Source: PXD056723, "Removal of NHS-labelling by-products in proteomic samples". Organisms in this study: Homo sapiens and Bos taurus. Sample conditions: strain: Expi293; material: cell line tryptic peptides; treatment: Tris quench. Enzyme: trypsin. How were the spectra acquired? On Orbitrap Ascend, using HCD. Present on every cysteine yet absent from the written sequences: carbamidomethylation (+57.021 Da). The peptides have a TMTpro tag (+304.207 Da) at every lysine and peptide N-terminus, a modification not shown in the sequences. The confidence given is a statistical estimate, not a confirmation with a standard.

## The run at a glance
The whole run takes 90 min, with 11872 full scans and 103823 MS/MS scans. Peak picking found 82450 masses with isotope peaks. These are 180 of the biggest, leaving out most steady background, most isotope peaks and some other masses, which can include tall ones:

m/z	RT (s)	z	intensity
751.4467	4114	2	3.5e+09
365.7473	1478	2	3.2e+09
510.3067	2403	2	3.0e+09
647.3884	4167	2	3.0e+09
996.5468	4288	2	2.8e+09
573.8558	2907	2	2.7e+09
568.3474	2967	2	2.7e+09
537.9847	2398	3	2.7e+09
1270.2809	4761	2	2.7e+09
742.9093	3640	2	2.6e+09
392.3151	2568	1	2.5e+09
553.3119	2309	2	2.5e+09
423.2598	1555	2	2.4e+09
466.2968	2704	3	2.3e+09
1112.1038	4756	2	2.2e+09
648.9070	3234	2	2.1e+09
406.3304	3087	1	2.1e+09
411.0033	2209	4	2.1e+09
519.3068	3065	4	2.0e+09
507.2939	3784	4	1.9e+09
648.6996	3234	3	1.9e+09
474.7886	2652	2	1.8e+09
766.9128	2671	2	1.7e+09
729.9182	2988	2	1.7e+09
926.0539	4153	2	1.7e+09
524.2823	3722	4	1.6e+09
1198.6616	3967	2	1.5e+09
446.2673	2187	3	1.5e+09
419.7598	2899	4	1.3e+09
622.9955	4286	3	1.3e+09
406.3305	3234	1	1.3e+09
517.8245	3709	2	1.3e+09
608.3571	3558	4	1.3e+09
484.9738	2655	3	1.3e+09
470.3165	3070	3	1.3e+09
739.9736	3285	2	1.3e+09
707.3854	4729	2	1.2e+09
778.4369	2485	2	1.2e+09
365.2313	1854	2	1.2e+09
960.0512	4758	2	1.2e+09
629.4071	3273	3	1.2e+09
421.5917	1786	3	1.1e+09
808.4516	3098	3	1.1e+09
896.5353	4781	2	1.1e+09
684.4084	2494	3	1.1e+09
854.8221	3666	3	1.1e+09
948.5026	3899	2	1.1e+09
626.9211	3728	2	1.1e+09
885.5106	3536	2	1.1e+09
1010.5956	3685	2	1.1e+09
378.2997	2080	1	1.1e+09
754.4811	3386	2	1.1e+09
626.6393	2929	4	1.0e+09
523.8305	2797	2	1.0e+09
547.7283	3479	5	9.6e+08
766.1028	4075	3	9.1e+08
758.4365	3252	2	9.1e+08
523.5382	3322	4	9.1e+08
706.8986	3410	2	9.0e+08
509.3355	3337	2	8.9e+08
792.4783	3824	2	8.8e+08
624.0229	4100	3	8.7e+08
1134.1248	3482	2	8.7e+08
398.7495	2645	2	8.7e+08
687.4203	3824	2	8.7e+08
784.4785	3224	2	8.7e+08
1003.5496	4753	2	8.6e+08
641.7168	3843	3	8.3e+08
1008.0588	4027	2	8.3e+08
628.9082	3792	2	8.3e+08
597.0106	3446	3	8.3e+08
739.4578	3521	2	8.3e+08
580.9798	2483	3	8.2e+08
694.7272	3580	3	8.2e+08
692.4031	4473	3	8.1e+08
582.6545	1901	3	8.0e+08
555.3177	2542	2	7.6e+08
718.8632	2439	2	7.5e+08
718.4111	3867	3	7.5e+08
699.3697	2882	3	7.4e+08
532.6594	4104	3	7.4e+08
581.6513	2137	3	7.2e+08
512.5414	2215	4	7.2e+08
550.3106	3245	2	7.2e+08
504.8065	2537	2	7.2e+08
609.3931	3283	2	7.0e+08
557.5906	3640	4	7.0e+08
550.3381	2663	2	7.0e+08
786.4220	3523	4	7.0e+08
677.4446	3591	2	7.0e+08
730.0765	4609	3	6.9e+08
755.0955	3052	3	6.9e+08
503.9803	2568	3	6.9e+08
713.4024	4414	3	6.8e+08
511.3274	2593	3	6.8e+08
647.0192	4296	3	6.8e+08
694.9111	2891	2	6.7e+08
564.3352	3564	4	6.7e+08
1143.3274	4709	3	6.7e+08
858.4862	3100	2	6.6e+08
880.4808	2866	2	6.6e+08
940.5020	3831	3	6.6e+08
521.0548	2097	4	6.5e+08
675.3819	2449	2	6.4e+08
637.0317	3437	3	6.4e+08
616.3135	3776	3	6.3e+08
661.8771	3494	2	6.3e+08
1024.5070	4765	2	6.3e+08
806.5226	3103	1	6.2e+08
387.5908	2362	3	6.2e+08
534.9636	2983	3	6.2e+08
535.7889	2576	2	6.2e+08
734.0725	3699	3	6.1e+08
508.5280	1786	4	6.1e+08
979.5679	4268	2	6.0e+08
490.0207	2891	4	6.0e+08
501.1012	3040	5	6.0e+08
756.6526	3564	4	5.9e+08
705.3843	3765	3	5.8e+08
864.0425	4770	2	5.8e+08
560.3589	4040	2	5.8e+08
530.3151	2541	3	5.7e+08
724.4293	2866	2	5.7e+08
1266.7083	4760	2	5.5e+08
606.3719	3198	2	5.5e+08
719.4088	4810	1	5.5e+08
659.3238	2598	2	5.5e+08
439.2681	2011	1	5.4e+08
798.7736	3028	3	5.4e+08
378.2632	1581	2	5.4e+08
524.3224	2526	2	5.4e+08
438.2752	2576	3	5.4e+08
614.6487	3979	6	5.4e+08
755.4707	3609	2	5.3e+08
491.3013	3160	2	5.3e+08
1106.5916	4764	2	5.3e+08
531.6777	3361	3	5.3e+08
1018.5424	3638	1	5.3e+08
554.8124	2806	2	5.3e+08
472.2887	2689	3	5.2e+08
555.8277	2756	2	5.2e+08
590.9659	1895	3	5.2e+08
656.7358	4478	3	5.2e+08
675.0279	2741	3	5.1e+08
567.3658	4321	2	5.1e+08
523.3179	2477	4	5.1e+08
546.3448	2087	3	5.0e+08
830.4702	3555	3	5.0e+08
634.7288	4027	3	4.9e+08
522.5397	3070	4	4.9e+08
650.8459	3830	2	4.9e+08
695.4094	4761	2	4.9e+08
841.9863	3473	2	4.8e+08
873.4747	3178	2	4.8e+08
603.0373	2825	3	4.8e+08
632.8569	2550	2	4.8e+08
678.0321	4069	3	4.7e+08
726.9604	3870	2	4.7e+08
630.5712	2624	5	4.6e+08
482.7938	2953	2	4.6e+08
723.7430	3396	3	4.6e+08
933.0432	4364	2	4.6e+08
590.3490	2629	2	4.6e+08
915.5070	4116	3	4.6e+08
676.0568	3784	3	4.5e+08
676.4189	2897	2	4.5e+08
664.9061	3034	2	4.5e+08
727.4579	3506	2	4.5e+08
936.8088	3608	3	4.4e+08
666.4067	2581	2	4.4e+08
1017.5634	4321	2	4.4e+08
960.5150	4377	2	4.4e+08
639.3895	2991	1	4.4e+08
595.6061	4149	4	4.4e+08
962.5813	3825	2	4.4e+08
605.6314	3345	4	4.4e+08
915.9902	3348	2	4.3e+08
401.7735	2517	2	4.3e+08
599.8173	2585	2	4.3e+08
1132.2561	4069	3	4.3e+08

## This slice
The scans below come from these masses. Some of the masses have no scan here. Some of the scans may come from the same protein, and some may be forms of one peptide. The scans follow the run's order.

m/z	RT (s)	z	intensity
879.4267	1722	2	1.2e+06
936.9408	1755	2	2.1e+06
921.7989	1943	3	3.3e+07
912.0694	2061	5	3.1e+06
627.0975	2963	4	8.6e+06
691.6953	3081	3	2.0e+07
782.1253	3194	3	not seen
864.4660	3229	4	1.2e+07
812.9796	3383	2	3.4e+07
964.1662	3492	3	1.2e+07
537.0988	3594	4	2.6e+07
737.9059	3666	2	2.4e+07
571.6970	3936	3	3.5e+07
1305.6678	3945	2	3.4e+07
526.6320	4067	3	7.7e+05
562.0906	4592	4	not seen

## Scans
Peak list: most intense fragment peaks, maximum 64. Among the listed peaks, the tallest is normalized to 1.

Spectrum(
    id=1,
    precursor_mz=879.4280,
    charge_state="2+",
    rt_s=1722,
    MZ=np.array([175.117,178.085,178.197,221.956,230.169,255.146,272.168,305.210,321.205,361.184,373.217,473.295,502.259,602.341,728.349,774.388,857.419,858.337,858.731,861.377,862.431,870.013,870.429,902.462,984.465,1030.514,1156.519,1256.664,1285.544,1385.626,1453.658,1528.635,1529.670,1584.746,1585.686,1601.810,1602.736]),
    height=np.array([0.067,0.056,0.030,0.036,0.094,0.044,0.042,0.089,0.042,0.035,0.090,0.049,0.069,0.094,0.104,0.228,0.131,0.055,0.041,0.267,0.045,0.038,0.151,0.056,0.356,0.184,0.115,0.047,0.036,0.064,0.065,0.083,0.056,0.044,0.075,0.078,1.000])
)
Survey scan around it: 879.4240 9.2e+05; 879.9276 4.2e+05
Peaks accounted for:
y1	175.12
y2-NH3	255.15
y2	272.17
tag ion	305.21
y3	373.22
b2	473.30
y4	502.26
b3	602.34
y6	728.35
b5	774.39
parent-H2O 2+	870.43
b7	902.46
y9	984.47
b8	1030.51
y11	1156.52
y12	1285.54
b11	1385.63
Call: PAEGDGAQPEETPR
Conf.: very high, 99%

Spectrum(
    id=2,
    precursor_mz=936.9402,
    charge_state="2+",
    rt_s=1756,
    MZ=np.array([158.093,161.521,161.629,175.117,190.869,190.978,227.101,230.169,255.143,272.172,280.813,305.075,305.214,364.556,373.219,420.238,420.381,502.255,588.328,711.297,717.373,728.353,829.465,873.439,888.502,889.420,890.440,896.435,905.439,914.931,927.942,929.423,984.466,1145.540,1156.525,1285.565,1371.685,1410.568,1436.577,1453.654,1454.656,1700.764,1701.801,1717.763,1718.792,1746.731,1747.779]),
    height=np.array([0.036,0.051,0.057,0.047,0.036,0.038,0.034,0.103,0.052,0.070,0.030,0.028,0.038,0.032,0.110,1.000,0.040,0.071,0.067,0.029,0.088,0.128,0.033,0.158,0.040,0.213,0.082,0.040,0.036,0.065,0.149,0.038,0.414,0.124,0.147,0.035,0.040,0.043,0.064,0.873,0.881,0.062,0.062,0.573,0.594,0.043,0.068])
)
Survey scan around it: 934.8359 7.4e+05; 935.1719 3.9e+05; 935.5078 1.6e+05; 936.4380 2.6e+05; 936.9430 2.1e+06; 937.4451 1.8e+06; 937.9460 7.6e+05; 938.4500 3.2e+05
Compared with scan 1, the neutral mass is about 115.02 Da heavier. Shared peaks include scan 1's y1, y2, y3, y4, y6, y9, y11 and y12. Moved by the same mass: scan 1's b2 to 588.33 (b3 here), b3 to 717.37 (b4 here), b5 to 889.42 (b6 here), b8 to 1145.54 (b9 here).
Peaks accounted for:
y1-NH3	158.09
y1	175.12
int(PE)	227.10
y2-NH3	255.14
y2	272.17
tag ion	305.21
y3	373.22
b1	420.24
y4	502.26
b3	588.33
b4	717.37
y6	728.35
b6	889.42
parent-H2O 2+	927.94
y9	984.47
b9	1145.54
y11	1156.53
y12	1285.57
y14	1453.65
y14 13C	1454.66
Call: DPAEGDGAQPEETPR
Conf.: very high, 99%

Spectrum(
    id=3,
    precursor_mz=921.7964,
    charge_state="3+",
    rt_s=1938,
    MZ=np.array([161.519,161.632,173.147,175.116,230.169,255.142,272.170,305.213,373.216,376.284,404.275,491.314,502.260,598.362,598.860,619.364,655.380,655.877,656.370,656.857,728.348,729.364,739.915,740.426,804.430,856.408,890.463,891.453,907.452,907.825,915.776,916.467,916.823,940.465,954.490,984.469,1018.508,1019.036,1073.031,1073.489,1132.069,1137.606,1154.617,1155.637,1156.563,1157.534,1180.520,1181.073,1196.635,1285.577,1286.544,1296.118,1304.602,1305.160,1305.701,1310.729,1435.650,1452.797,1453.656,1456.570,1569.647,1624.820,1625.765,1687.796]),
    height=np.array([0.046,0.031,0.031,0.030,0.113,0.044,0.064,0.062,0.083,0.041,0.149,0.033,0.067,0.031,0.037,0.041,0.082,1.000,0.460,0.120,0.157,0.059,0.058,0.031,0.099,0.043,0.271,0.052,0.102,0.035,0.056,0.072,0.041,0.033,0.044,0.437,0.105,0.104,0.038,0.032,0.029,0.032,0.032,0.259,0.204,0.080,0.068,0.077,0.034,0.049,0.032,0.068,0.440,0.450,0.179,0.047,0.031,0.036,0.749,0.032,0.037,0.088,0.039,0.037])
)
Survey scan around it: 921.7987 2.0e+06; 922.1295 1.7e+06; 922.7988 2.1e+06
Compared with scan 2, the neutral mass is about 890.50 Da heavier. Recurring here: scan 2's y1, y2, y3, y4, y6, y9, y12 and y14. Shifted by that mass: that scan's b1 to 1310.73 (b7 here).
Peaks accounted for:
y1	175.12
y2-NH3	255.14
y2	272.17
tag ion	305.21
y3	373.22
a1	376.28
b1	404.28
b2	491.31
y4	502.26
b6 2+	598.36
b6 2+ 13C	598.86
b3	619.36
b7 2+	655.88
y6	728.35
b9 2+	739.92
b10 2+	804.43
y7	856.41
b12 2+	890.46
parent-H2O 3+	915.78
b14 2+	954.49
y9	984.47
b15 2+	1018.51
y18 2+	1073.03
y12	1285.58
b7	1310.73
y14-H2O	1435.65
y14	1453.66
Call: VSQGSKDPAEGDGAQPEETPR
Conf.: very high, 99%

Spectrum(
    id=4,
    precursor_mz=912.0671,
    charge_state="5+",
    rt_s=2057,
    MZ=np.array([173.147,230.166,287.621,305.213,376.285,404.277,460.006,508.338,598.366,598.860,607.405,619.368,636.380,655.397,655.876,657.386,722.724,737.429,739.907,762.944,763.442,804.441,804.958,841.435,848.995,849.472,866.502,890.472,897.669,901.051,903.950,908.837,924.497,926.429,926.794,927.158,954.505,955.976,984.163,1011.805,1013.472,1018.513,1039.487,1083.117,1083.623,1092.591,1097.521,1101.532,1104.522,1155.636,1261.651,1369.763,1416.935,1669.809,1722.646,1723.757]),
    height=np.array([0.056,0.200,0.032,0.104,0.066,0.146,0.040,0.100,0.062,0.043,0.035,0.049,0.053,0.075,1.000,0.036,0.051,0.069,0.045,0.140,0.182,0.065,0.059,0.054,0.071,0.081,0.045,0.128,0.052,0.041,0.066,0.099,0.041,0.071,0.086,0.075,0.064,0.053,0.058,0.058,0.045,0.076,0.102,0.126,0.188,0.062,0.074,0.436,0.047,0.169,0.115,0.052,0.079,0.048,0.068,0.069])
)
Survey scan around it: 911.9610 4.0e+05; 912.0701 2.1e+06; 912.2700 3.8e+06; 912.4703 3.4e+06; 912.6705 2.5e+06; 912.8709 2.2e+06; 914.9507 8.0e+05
Relative to scan 3, the neutral mass is about 1792.93 Da heavier. The peaks in common include scan 3's b1, b3, b6 2+, b7 2+, b10 2+, b12 2+, b14 2+ and b15 2+.
Peaks accounted for:
tag ion	305.21
a1	376.29
b1	404.28
y2	508.34
b6 2+	598.37
b3	619.37
b7 2+	655.88
y14 3+	722.72
y8 2+	762.94
b5	763.44
b10 2+	804.44
y5-NH3	849.47
y5	866.50
b12 2+	890.47
b14 2+	954.51
b15 2+	1018.51
y7	1092.59
Call: VSQGSKDPAEGDGAQPEETPRDGDKPEETQGK
Conf.: high, 90%

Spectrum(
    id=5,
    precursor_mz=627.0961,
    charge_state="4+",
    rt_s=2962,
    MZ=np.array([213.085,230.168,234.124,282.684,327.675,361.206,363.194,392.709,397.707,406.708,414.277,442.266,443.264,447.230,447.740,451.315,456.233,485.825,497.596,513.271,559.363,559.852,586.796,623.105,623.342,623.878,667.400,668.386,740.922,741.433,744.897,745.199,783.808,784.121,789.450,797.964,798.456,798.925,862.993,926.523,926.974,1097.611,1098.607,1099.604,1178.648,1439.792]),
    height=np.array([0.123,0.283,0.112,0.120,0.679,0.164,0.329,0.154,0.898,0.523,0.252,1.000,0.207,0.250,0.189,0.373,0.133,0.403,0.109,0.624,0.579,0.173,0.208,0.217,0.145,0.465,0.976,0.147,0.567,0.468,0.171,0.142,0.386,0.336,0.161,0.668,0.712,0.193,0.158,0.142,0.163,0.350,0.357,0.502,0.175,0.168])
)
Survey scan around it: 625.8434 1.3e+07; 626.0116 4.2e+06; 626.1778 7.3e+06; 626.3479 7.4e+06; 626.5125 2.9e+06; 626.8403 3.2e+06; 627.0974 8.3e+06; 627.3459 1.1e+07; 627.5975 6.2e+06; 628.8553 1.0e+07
Peaks accounted for:
int(PD)	213.09
b3 2+	327.68
b4 2+	363.19
b5-H2O 2+	397.71
b5 2+	406.71
a1	414.28
b1	442.27
y1	451.32
y3 2+	485.83
b7 2+	513.27
y4 2+	559.36
b8 2+	586.80
y5 2+	623.88
y6 2+	667.40
y7 2+	740.92
y8-NH3 2+	789.45
y8 2+	797.96
y11 2+	926.52
Call: HPDASVNFSEFSKK
Conf.: very high, 99%

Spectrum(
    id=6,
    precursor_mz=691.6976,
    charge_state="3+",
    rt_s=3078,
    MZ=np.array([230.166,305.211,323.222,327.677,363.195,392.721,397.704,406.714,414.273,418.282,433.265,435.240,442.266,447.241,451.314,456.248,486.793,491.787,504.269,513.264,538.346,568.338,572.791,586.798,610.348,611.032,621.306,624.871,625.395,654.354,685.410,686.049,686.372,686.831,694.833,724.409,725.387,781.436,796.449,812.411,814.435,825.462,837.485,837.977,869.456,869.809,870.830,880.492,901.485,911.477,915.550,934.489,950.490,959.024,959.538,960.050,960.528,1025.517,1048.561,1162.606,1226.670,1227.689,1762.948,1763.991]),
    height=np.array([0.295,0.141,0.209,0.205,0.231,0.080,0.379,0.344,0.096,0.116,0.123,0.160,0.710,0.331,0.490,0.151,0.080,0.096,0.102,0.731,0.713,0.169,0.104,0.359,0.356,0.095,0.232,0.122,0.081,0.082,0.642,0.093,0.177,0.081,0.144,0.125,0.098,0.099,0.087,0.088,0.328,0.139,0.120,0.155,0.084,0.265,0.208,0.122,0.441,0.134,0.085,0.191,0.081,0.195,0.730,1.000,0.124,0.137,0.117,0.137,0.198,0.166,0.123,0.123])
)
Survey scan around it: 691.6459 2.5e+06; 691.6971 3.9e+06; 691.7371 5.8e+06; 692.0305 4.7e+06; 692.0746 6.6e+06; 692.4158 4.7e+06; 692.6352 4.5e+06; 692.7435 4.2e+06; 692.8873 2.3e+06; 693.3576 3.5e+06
Compared with scan 5, this peptide measures about 432.28 Da lighter. Shared peaks include that scan's b1, b3 2+, b4 2+, b5 2+, b7 2+, b8 2+ and y1.
Peaks accounted for:
tag ion	305.21
b3 2+	327.68
b4 2+	363.20
b5-H2O 2+	397.70
b5 2+	406.71
a1	414.27
b1	442.27
b6-H2O 2+	447.24
y1	451.31
b6 2+	456.25
b7-H2O 2+	504.27
b7 2+	513.26
y2	538.35
y7-H2O 2+	572.79
b8 2+	586.80
b9-H2O 2+	621.31
b3	654.35
y3	685.41
b10 2+	694.83
b4	725.39
y4-H2O	796.45
b5	812.41
y5	901.49
b6	911.48
b7	1025.52
y6	1048.56
y7	1162.61
Call: HPDASVNFSEFSK
Conf.: very high, 99%

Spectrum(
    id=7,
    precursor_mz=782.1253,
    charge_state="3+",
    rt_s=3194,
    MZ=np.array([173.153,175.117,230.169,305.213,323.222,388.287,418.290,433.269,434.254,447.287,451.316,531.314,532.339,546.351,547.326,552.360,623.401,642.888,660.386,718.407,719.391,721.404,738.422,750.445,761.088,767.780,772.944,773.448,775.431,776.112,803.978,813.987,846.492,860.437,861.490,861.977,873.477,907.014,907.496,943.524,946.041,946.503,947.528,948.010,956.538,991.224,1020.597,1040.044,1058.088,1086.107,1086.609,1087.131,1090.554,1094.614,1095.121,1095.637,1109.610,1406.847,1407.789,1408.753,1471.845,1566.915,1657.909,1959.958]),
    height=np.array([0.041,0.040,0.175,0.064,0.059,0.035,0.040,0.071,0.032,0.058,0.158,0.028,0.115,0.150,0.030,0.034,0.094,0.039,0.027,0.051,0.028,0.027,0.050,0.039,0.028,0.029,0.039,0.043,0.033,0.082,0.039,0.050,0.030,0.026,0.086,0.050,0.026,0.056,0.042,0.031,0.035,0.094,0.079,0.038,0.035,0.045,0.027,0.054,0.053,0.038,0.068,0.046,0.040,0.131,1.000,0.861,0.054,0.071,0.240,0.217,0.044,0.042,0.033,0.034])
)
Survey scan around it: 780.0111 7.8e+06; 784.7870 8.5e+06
Peaks accounted for:
tag ion	305.21
b2	433.27
y1	451.32
b3	532.34
y2	552.36
y3	623.40
y6 2+	642.89
b4	718.41
y4-NH3	721.40
y4	738.42
b5	775.43
parent-H2O 3+	776.11
b10 2+	803.98
y10 2+	813.99
b6	846.49
b11 2+	861.49
y11 2+	907.01
b7	947.53
y12 2+	956.54
Call: GAVWGATLNKDATK
Conf.: very high, 99%

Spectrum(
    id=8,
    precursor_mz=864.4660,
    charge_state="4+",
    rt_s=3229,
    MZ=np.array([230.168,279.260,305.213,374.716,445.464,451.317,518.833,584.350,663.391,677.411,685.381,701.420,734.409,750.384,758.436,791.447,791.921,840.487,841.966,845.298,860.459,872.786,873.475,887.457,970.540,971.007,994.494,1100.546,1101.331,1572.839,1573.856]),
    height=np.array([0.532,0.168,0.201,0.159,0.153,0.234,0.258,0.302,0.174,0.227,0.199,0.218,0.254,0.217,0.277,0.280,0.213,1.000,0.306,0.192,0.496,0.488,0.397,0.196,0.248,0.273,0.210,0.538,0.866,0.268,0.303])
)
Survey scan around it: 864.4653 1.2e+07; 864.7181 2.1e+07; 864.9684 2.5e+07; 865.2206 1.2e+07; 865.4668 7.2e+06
Peaks accounted for:
tag ion	305.21
y1	451.32
b4 2+	518.83
b5 2+	584.35
b7 2+	734.41
y7 2+	758.44
b8 2+	791.45
y4	840.49
b9 2+	841.97
Call: KLGEMWNNTAADDKQPYEK
Conf.: high, 90%

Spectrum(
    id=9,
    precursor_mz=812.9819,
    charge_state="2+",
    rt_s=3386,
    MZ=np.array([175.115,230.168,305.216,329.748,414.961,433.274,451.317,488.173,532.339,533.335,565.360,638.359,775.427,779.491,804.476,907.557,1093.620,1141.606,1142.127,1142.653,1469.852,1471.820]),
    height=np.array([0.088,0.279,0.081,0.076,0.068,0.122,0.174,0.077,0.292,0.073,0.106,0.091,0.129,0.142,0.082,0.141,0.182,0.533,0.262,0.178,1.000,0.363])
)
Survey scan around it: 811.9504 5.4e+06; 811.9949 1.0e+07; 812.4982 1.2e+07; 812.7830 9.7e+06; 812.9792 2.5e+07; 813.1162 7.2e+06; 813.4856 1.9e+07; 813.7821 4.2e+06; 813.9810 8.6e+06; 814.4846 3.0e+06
Against scan 7, this peptide measures about 719.40 Da lighter. The peaks in common include scan 7's b2, b3, b5 and y1.
Peaks accounted for:
b2	433.27
y1	451.32
b3	532.34
y2	565.36
b5	775.43
y4	779.49
parent-NH3 2+	804.48
y6	907.56
y7	1093.62
Call: GAVWGATLNK
Conf.: very high, 99%

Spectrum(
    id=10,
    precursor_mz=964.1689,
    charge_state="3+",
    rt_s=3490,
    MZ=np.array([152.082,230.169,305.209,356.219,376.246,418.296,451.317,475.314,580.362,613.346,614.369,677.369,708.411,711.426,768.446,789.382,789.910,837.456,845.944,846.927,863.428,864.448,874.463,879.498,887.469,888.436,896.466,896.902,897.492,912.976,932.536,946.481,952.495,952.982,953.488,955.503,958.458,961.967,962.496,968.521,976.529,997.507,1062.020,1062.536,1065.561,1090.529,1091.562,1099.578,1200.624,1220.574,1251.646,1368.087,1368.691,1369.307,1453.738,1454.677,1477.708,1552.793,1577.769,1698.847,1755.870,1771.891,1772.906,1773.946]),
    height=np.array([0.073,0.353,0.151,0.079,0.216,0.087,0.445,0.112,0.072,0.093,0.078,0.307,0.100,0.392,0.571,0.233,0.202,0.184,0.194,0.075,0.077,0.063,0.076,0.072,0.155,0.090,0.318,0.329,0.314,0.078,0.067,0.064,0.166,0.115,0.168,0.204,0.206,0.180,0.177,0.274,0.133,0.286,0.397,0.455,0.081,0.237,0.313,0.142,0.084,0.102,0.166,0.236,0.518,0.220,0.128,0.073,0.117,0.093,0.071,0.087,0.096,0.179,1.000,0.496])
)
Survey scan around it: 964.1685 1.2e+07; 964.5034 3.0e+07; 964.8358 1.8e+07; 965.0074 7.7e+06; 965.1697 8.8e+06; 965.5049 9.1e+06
Peaks accounted for:
tag ion	305.21
y3 2+	356.22
b1	418.30
y1	451.32
y2	614.37
y3	711.43
y4	768.45
b13 2+	845.94
y13-NH3 2+	863.43
y5-H2O	879.50
b14-H2O 2+	887.47
b14 2+	896.47
y5	897.49
b15-H2O 2+	952.98
b15-NH3 2+	953.49
b15 2+	961.97
y6	968.52
b16 2+	997.51
b17 2+	1062.02
b18 2+	1090.53
y7	1099.58
y8	1200.62
b20 2+	1220.57
b12	1577.77
b14-H2O	1773.95
Call: LSVSGRDENSVELTMAEGPYK
Conf.: high, 90%

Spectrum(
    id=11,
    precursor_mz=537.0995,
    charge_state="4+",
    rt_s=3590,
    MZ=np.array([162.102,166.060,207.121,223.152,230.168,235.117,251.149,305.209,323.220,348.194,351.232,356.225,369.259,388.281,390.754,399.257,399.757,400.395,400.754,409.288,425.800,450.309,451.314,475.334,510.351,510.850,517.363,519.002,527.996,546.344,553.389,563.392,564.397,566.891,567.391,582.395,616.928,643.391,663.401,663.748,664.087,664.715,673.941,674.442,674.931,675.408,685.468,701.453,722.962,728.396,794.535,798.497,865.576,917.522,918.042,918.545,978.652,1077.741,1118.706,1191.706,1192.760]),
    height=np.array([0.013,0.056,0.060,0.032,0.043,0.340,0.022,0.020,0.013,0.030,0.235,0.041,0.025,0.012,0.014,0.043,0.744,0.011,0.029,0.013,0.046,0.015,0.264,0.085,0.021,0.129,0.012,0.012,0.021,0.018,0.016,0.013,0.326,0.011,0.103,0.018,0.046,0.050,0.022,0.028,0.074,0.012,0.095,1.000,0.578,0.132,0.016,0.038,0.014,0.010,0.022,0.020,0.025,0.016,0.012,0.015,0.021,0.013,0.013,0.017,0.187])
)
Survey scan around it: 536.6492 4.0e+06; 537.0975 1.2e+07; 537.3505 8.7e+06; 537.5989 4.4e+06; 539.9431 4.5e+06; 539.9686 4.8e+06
Peaks accounted for:
int(PH-CO)	207.12
int(HI-CO)	223.15
int(PH)	235.12
int(HI)	251.15
tag ion	305.21
y3 2+	351.23
b1 2+	369.26
y4 2+	399.76
b2 2+	425.80
y1	451.31
b3 2+	475.33
b4 2+	510.85
b9 3+	528.00
y2	564.40
b5 2+	567.39
b6 2+	616.93
b7 2+	674.44
y3	701.45
b8 2+	722.96
y4	798.50
Call: KLVAIVDPHIK
Conf.: very high, 99%

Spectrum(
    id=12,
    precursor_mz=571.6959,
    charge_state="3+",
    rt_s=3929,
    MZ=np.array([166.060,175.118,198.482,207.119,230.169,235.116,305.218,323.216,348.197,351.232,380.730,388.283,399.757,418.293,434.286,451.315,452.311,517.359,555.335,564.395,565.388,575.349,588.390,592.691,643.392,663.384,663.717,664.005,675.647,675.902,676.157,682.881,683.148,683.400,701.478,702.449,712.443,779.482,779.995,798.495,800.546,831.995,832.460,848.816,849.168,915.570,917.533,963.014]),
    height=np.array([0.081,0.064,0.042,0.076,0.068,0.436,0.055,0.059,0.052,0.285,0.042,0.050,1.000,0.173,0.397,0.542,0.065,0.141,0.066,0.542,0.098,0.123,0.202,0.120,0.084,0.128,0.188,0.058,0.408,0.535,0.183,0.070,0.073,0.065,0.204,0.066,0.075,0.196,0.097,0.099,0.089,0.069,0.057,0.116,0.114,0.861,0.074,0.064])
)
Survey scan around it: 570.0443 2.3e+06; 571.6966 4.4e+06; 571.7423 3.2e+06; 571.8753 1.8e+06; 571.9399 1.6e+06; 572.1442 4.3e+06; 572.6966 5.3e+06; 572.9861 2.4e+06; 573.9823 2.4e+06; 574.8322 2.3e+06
Relative to scan 11, the neutral mass is about 432.30 Da lighter. The peaks in common include scan 11's y1, y2, y3 2+ and y4 2+.
Peaks accounted for:
int(PH)	235.12
int(PHI)	348.20
y3 2+	351.23
y4 2+	399.76
b1	418.29
y1-NH3	434.29
y1	451.32
b2	517.36
y2	564.40
b8 2+	575.35
b3	588.39
b4	701.48
b5	800.55
b6	915.57
Call: LVAIVDPHIK
Conf.: very high, 99%

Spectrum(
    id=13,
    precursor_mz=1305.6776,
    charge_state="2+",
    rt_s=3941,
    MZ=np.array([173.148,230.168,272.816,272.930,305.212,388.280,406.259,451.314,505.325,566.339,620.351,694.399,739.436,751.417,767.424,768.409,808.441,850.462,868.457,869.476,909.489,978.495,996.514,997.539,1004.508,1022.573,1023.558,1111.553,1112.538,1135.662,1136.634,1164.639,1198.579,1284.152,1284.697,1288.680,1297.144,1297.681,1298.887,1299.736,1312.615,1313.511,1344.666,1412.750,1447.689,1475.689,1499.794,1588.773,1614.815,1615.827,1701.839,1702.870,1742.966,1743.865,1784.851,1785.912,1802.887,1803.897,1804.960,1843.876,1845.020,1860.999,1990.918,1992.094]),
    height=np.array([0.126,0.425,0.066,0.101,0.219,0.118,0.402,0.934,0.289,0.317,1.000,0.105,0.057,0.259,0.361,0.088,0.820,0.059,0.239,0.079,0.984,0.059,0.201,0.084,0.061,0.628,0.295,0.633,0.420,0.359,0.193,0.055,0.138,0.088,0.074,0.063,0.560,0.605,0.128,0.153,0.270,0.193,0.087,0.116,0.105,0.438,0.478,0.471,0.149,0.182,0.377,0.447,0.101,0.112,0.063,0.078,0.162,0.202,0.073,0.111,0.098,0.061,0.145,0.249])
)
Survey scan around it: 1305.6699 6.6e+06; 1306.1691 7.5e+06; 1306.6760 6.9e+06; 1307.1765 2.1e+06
Peaks accounted for:
tag ion	305.21
b1	406.26
y1	451.31
b2	505.33
y2	566.34
b3	620.35
y3	694.40
y4	751.42
b4	767.42
y5	808.44
b5-H2O	850.46
b5	868.46
y6	909.49
b6-H2O	978.50
b6	996.51
y7	1022.57
b7	1111.55
y8	1135.66
b8	1198.58
parent-NH3 2+	1297.14
b9	1312.62
y10	1412.75
a10	1447.69
b10	1475.69
y11	1499.79
b11	1588.77
y12	1614.82
y12 13C	1615.83
b12	1701.84
b13-H2O	1784.85
b13-NH3	1785.91
b13	1802.89
b13 13C	1803.90
Call: TVDFTQDSNYLLTGGQDK
Conf.: very high, 99%

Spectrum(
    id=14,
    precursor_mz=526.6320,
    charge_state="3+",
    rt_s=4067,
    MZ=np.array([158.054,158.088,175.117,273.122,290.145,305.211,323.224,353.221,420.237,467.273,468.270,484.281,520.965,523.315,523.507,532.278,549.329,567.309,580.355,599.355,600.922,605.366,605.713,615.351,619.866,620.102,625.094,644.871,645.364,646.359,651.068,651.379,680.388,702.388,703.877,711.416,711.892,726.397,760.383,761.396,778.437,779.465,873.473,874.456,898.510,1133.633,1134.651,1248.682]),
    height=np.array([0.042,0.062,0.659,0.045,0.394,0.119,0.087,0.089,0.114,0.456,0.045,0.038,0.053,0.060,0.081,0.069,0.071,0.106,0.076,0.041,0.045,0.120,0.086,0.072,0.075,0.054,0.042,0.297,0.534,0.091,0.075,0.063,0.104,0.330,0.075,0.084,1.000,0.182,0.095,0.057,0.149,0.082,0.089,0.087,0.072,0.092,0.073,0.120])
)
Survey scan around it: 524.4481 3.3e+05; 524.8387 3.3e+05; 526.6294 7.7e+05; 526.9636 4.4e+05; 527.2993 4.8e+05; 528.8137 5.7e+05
Peaks accounted for:
y1	175.12
y2-NH3	273.12
y2	290.15
tag ion	305.21
b3 2+	353.22
b5 2+	467.27
parent-NH3 3+	520.97
y4	532.28
b2	549.33
b7 2+	580.36
b8 2+	644.87
y5	645.36
b9 2+	702.39
y6	760.38
y7	873.47
Call: PFRLDLLEDR
Conf.: very high, 99%

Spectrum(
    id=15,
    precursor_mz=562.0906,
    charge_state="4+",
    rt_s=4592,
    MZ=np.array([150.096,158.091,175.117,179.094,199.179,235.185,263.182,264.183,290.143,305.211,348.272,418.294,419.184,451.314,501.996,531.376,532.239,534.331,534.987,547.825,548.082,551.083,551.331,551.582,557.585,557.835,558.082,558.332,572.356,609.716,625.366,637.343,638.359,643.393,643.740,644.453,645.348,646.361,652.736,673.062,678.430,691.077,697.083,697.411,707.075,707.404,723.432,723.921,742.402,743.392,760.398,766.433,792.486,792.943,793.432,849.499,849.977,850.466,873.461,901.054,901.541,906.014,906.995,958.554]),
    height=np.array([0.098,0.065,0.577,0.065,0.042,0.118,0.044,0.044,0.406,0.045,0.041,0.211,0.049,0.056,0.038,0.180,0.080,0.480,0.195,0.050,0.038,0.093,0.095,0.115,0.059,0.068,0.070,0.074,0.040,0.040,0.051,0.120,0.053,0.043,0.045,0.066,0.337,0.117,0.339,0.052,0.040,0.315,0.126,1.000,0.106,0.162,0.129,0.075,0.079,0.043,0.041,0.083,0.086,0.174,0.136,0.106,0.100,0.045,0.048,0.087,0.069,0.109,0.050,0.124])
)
Relative to scan 14, this peptide measures about 667.46 Da heavier. Recurring here: scan 14's y1, y2 and y7.
Peaks accounted for:
y1-NH3	158.09
y1	175.12
y2	290.14
tag ion	305.21
b1	418.29
y3	419.18
b2	531.38
b11 3+	534.33
parent-H2O 4+	557.59
parent-NH3 4+	557.84
parent-NH3 4+ 13C	558.08
parent-NH3 4+ 13C2	558.33
b13 3+	609.72
y10 2+	637.34
b3	644.45
y5	645.35
b14 3+	652.74
b9-NH3 2+	678.43
b15 3+	691.08
y12-NH3 2+	742.40
b11-NH3 2+	792.49
y7	873.46
y15-NH3 2+	906.01
Call: IILTARPFRLDLLEDR
Conf.: high, 90%

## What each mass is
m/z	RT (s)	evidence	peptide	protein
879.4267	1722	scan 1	PAEGDGAQPEETPR	GANAB
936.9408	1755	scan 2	DPAEGDGAQPEETPR	GANAB
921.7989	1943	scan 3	VSQGSKDPAEGDGAQPEETPR	GANAB
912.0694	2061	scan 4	VSQGSKDPAEGDGAQPEETPRDGDKPEETQGK	GANAB
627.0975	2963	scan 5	HPDASVNFSEFSKK	HMGB1
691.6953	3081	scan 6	HPDASVNFSEFSK	HMGB1
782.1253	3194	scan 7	GAVWGATLNKDATK	STRAP
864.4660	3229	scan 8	KLGEMWNNTAADDKQPYEK	HMGB1
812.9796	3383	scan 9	GAVWGATLNK	STRAP
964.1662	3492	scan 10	LSVSGRDENSVELTMAEGPYK	GANAB
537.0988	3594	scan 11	KLVAIVDPHIK	GANAB
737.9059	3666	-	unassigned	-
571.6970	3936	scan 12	LVAIVDPHIK	GANAB
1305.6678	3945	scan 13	TVDFTQDSNYLLTGGQDK	STRAP
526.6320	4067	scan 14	PFRLDLLEDR	GANAB
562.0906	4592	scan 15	IILTARPFRLDLLEDR	GANAB

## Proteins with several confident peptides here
- Scans 1, 2, 3, 4, 10, 11, 12, 14 and 15: 9 peptides of Neutral alpha-glucosidase AB (GANAB, Q14697). These scans cover residues 128-164, 186-217 and 462-472 of its 944 residues.
- Scans 5, 6 and 8: 3 peptides of High mobility group protein B1 (HMGB1, P09429). These scans cover residues 31-44 and 128-146 of its 215 residues.
- Scans 7, 9 and 13: 3 peptides of Serine-threonine kinase receptor-associated protein (STRAP, Q9Y3F4). These scans cover residues 60-73 and 105-122 of its 350 residues.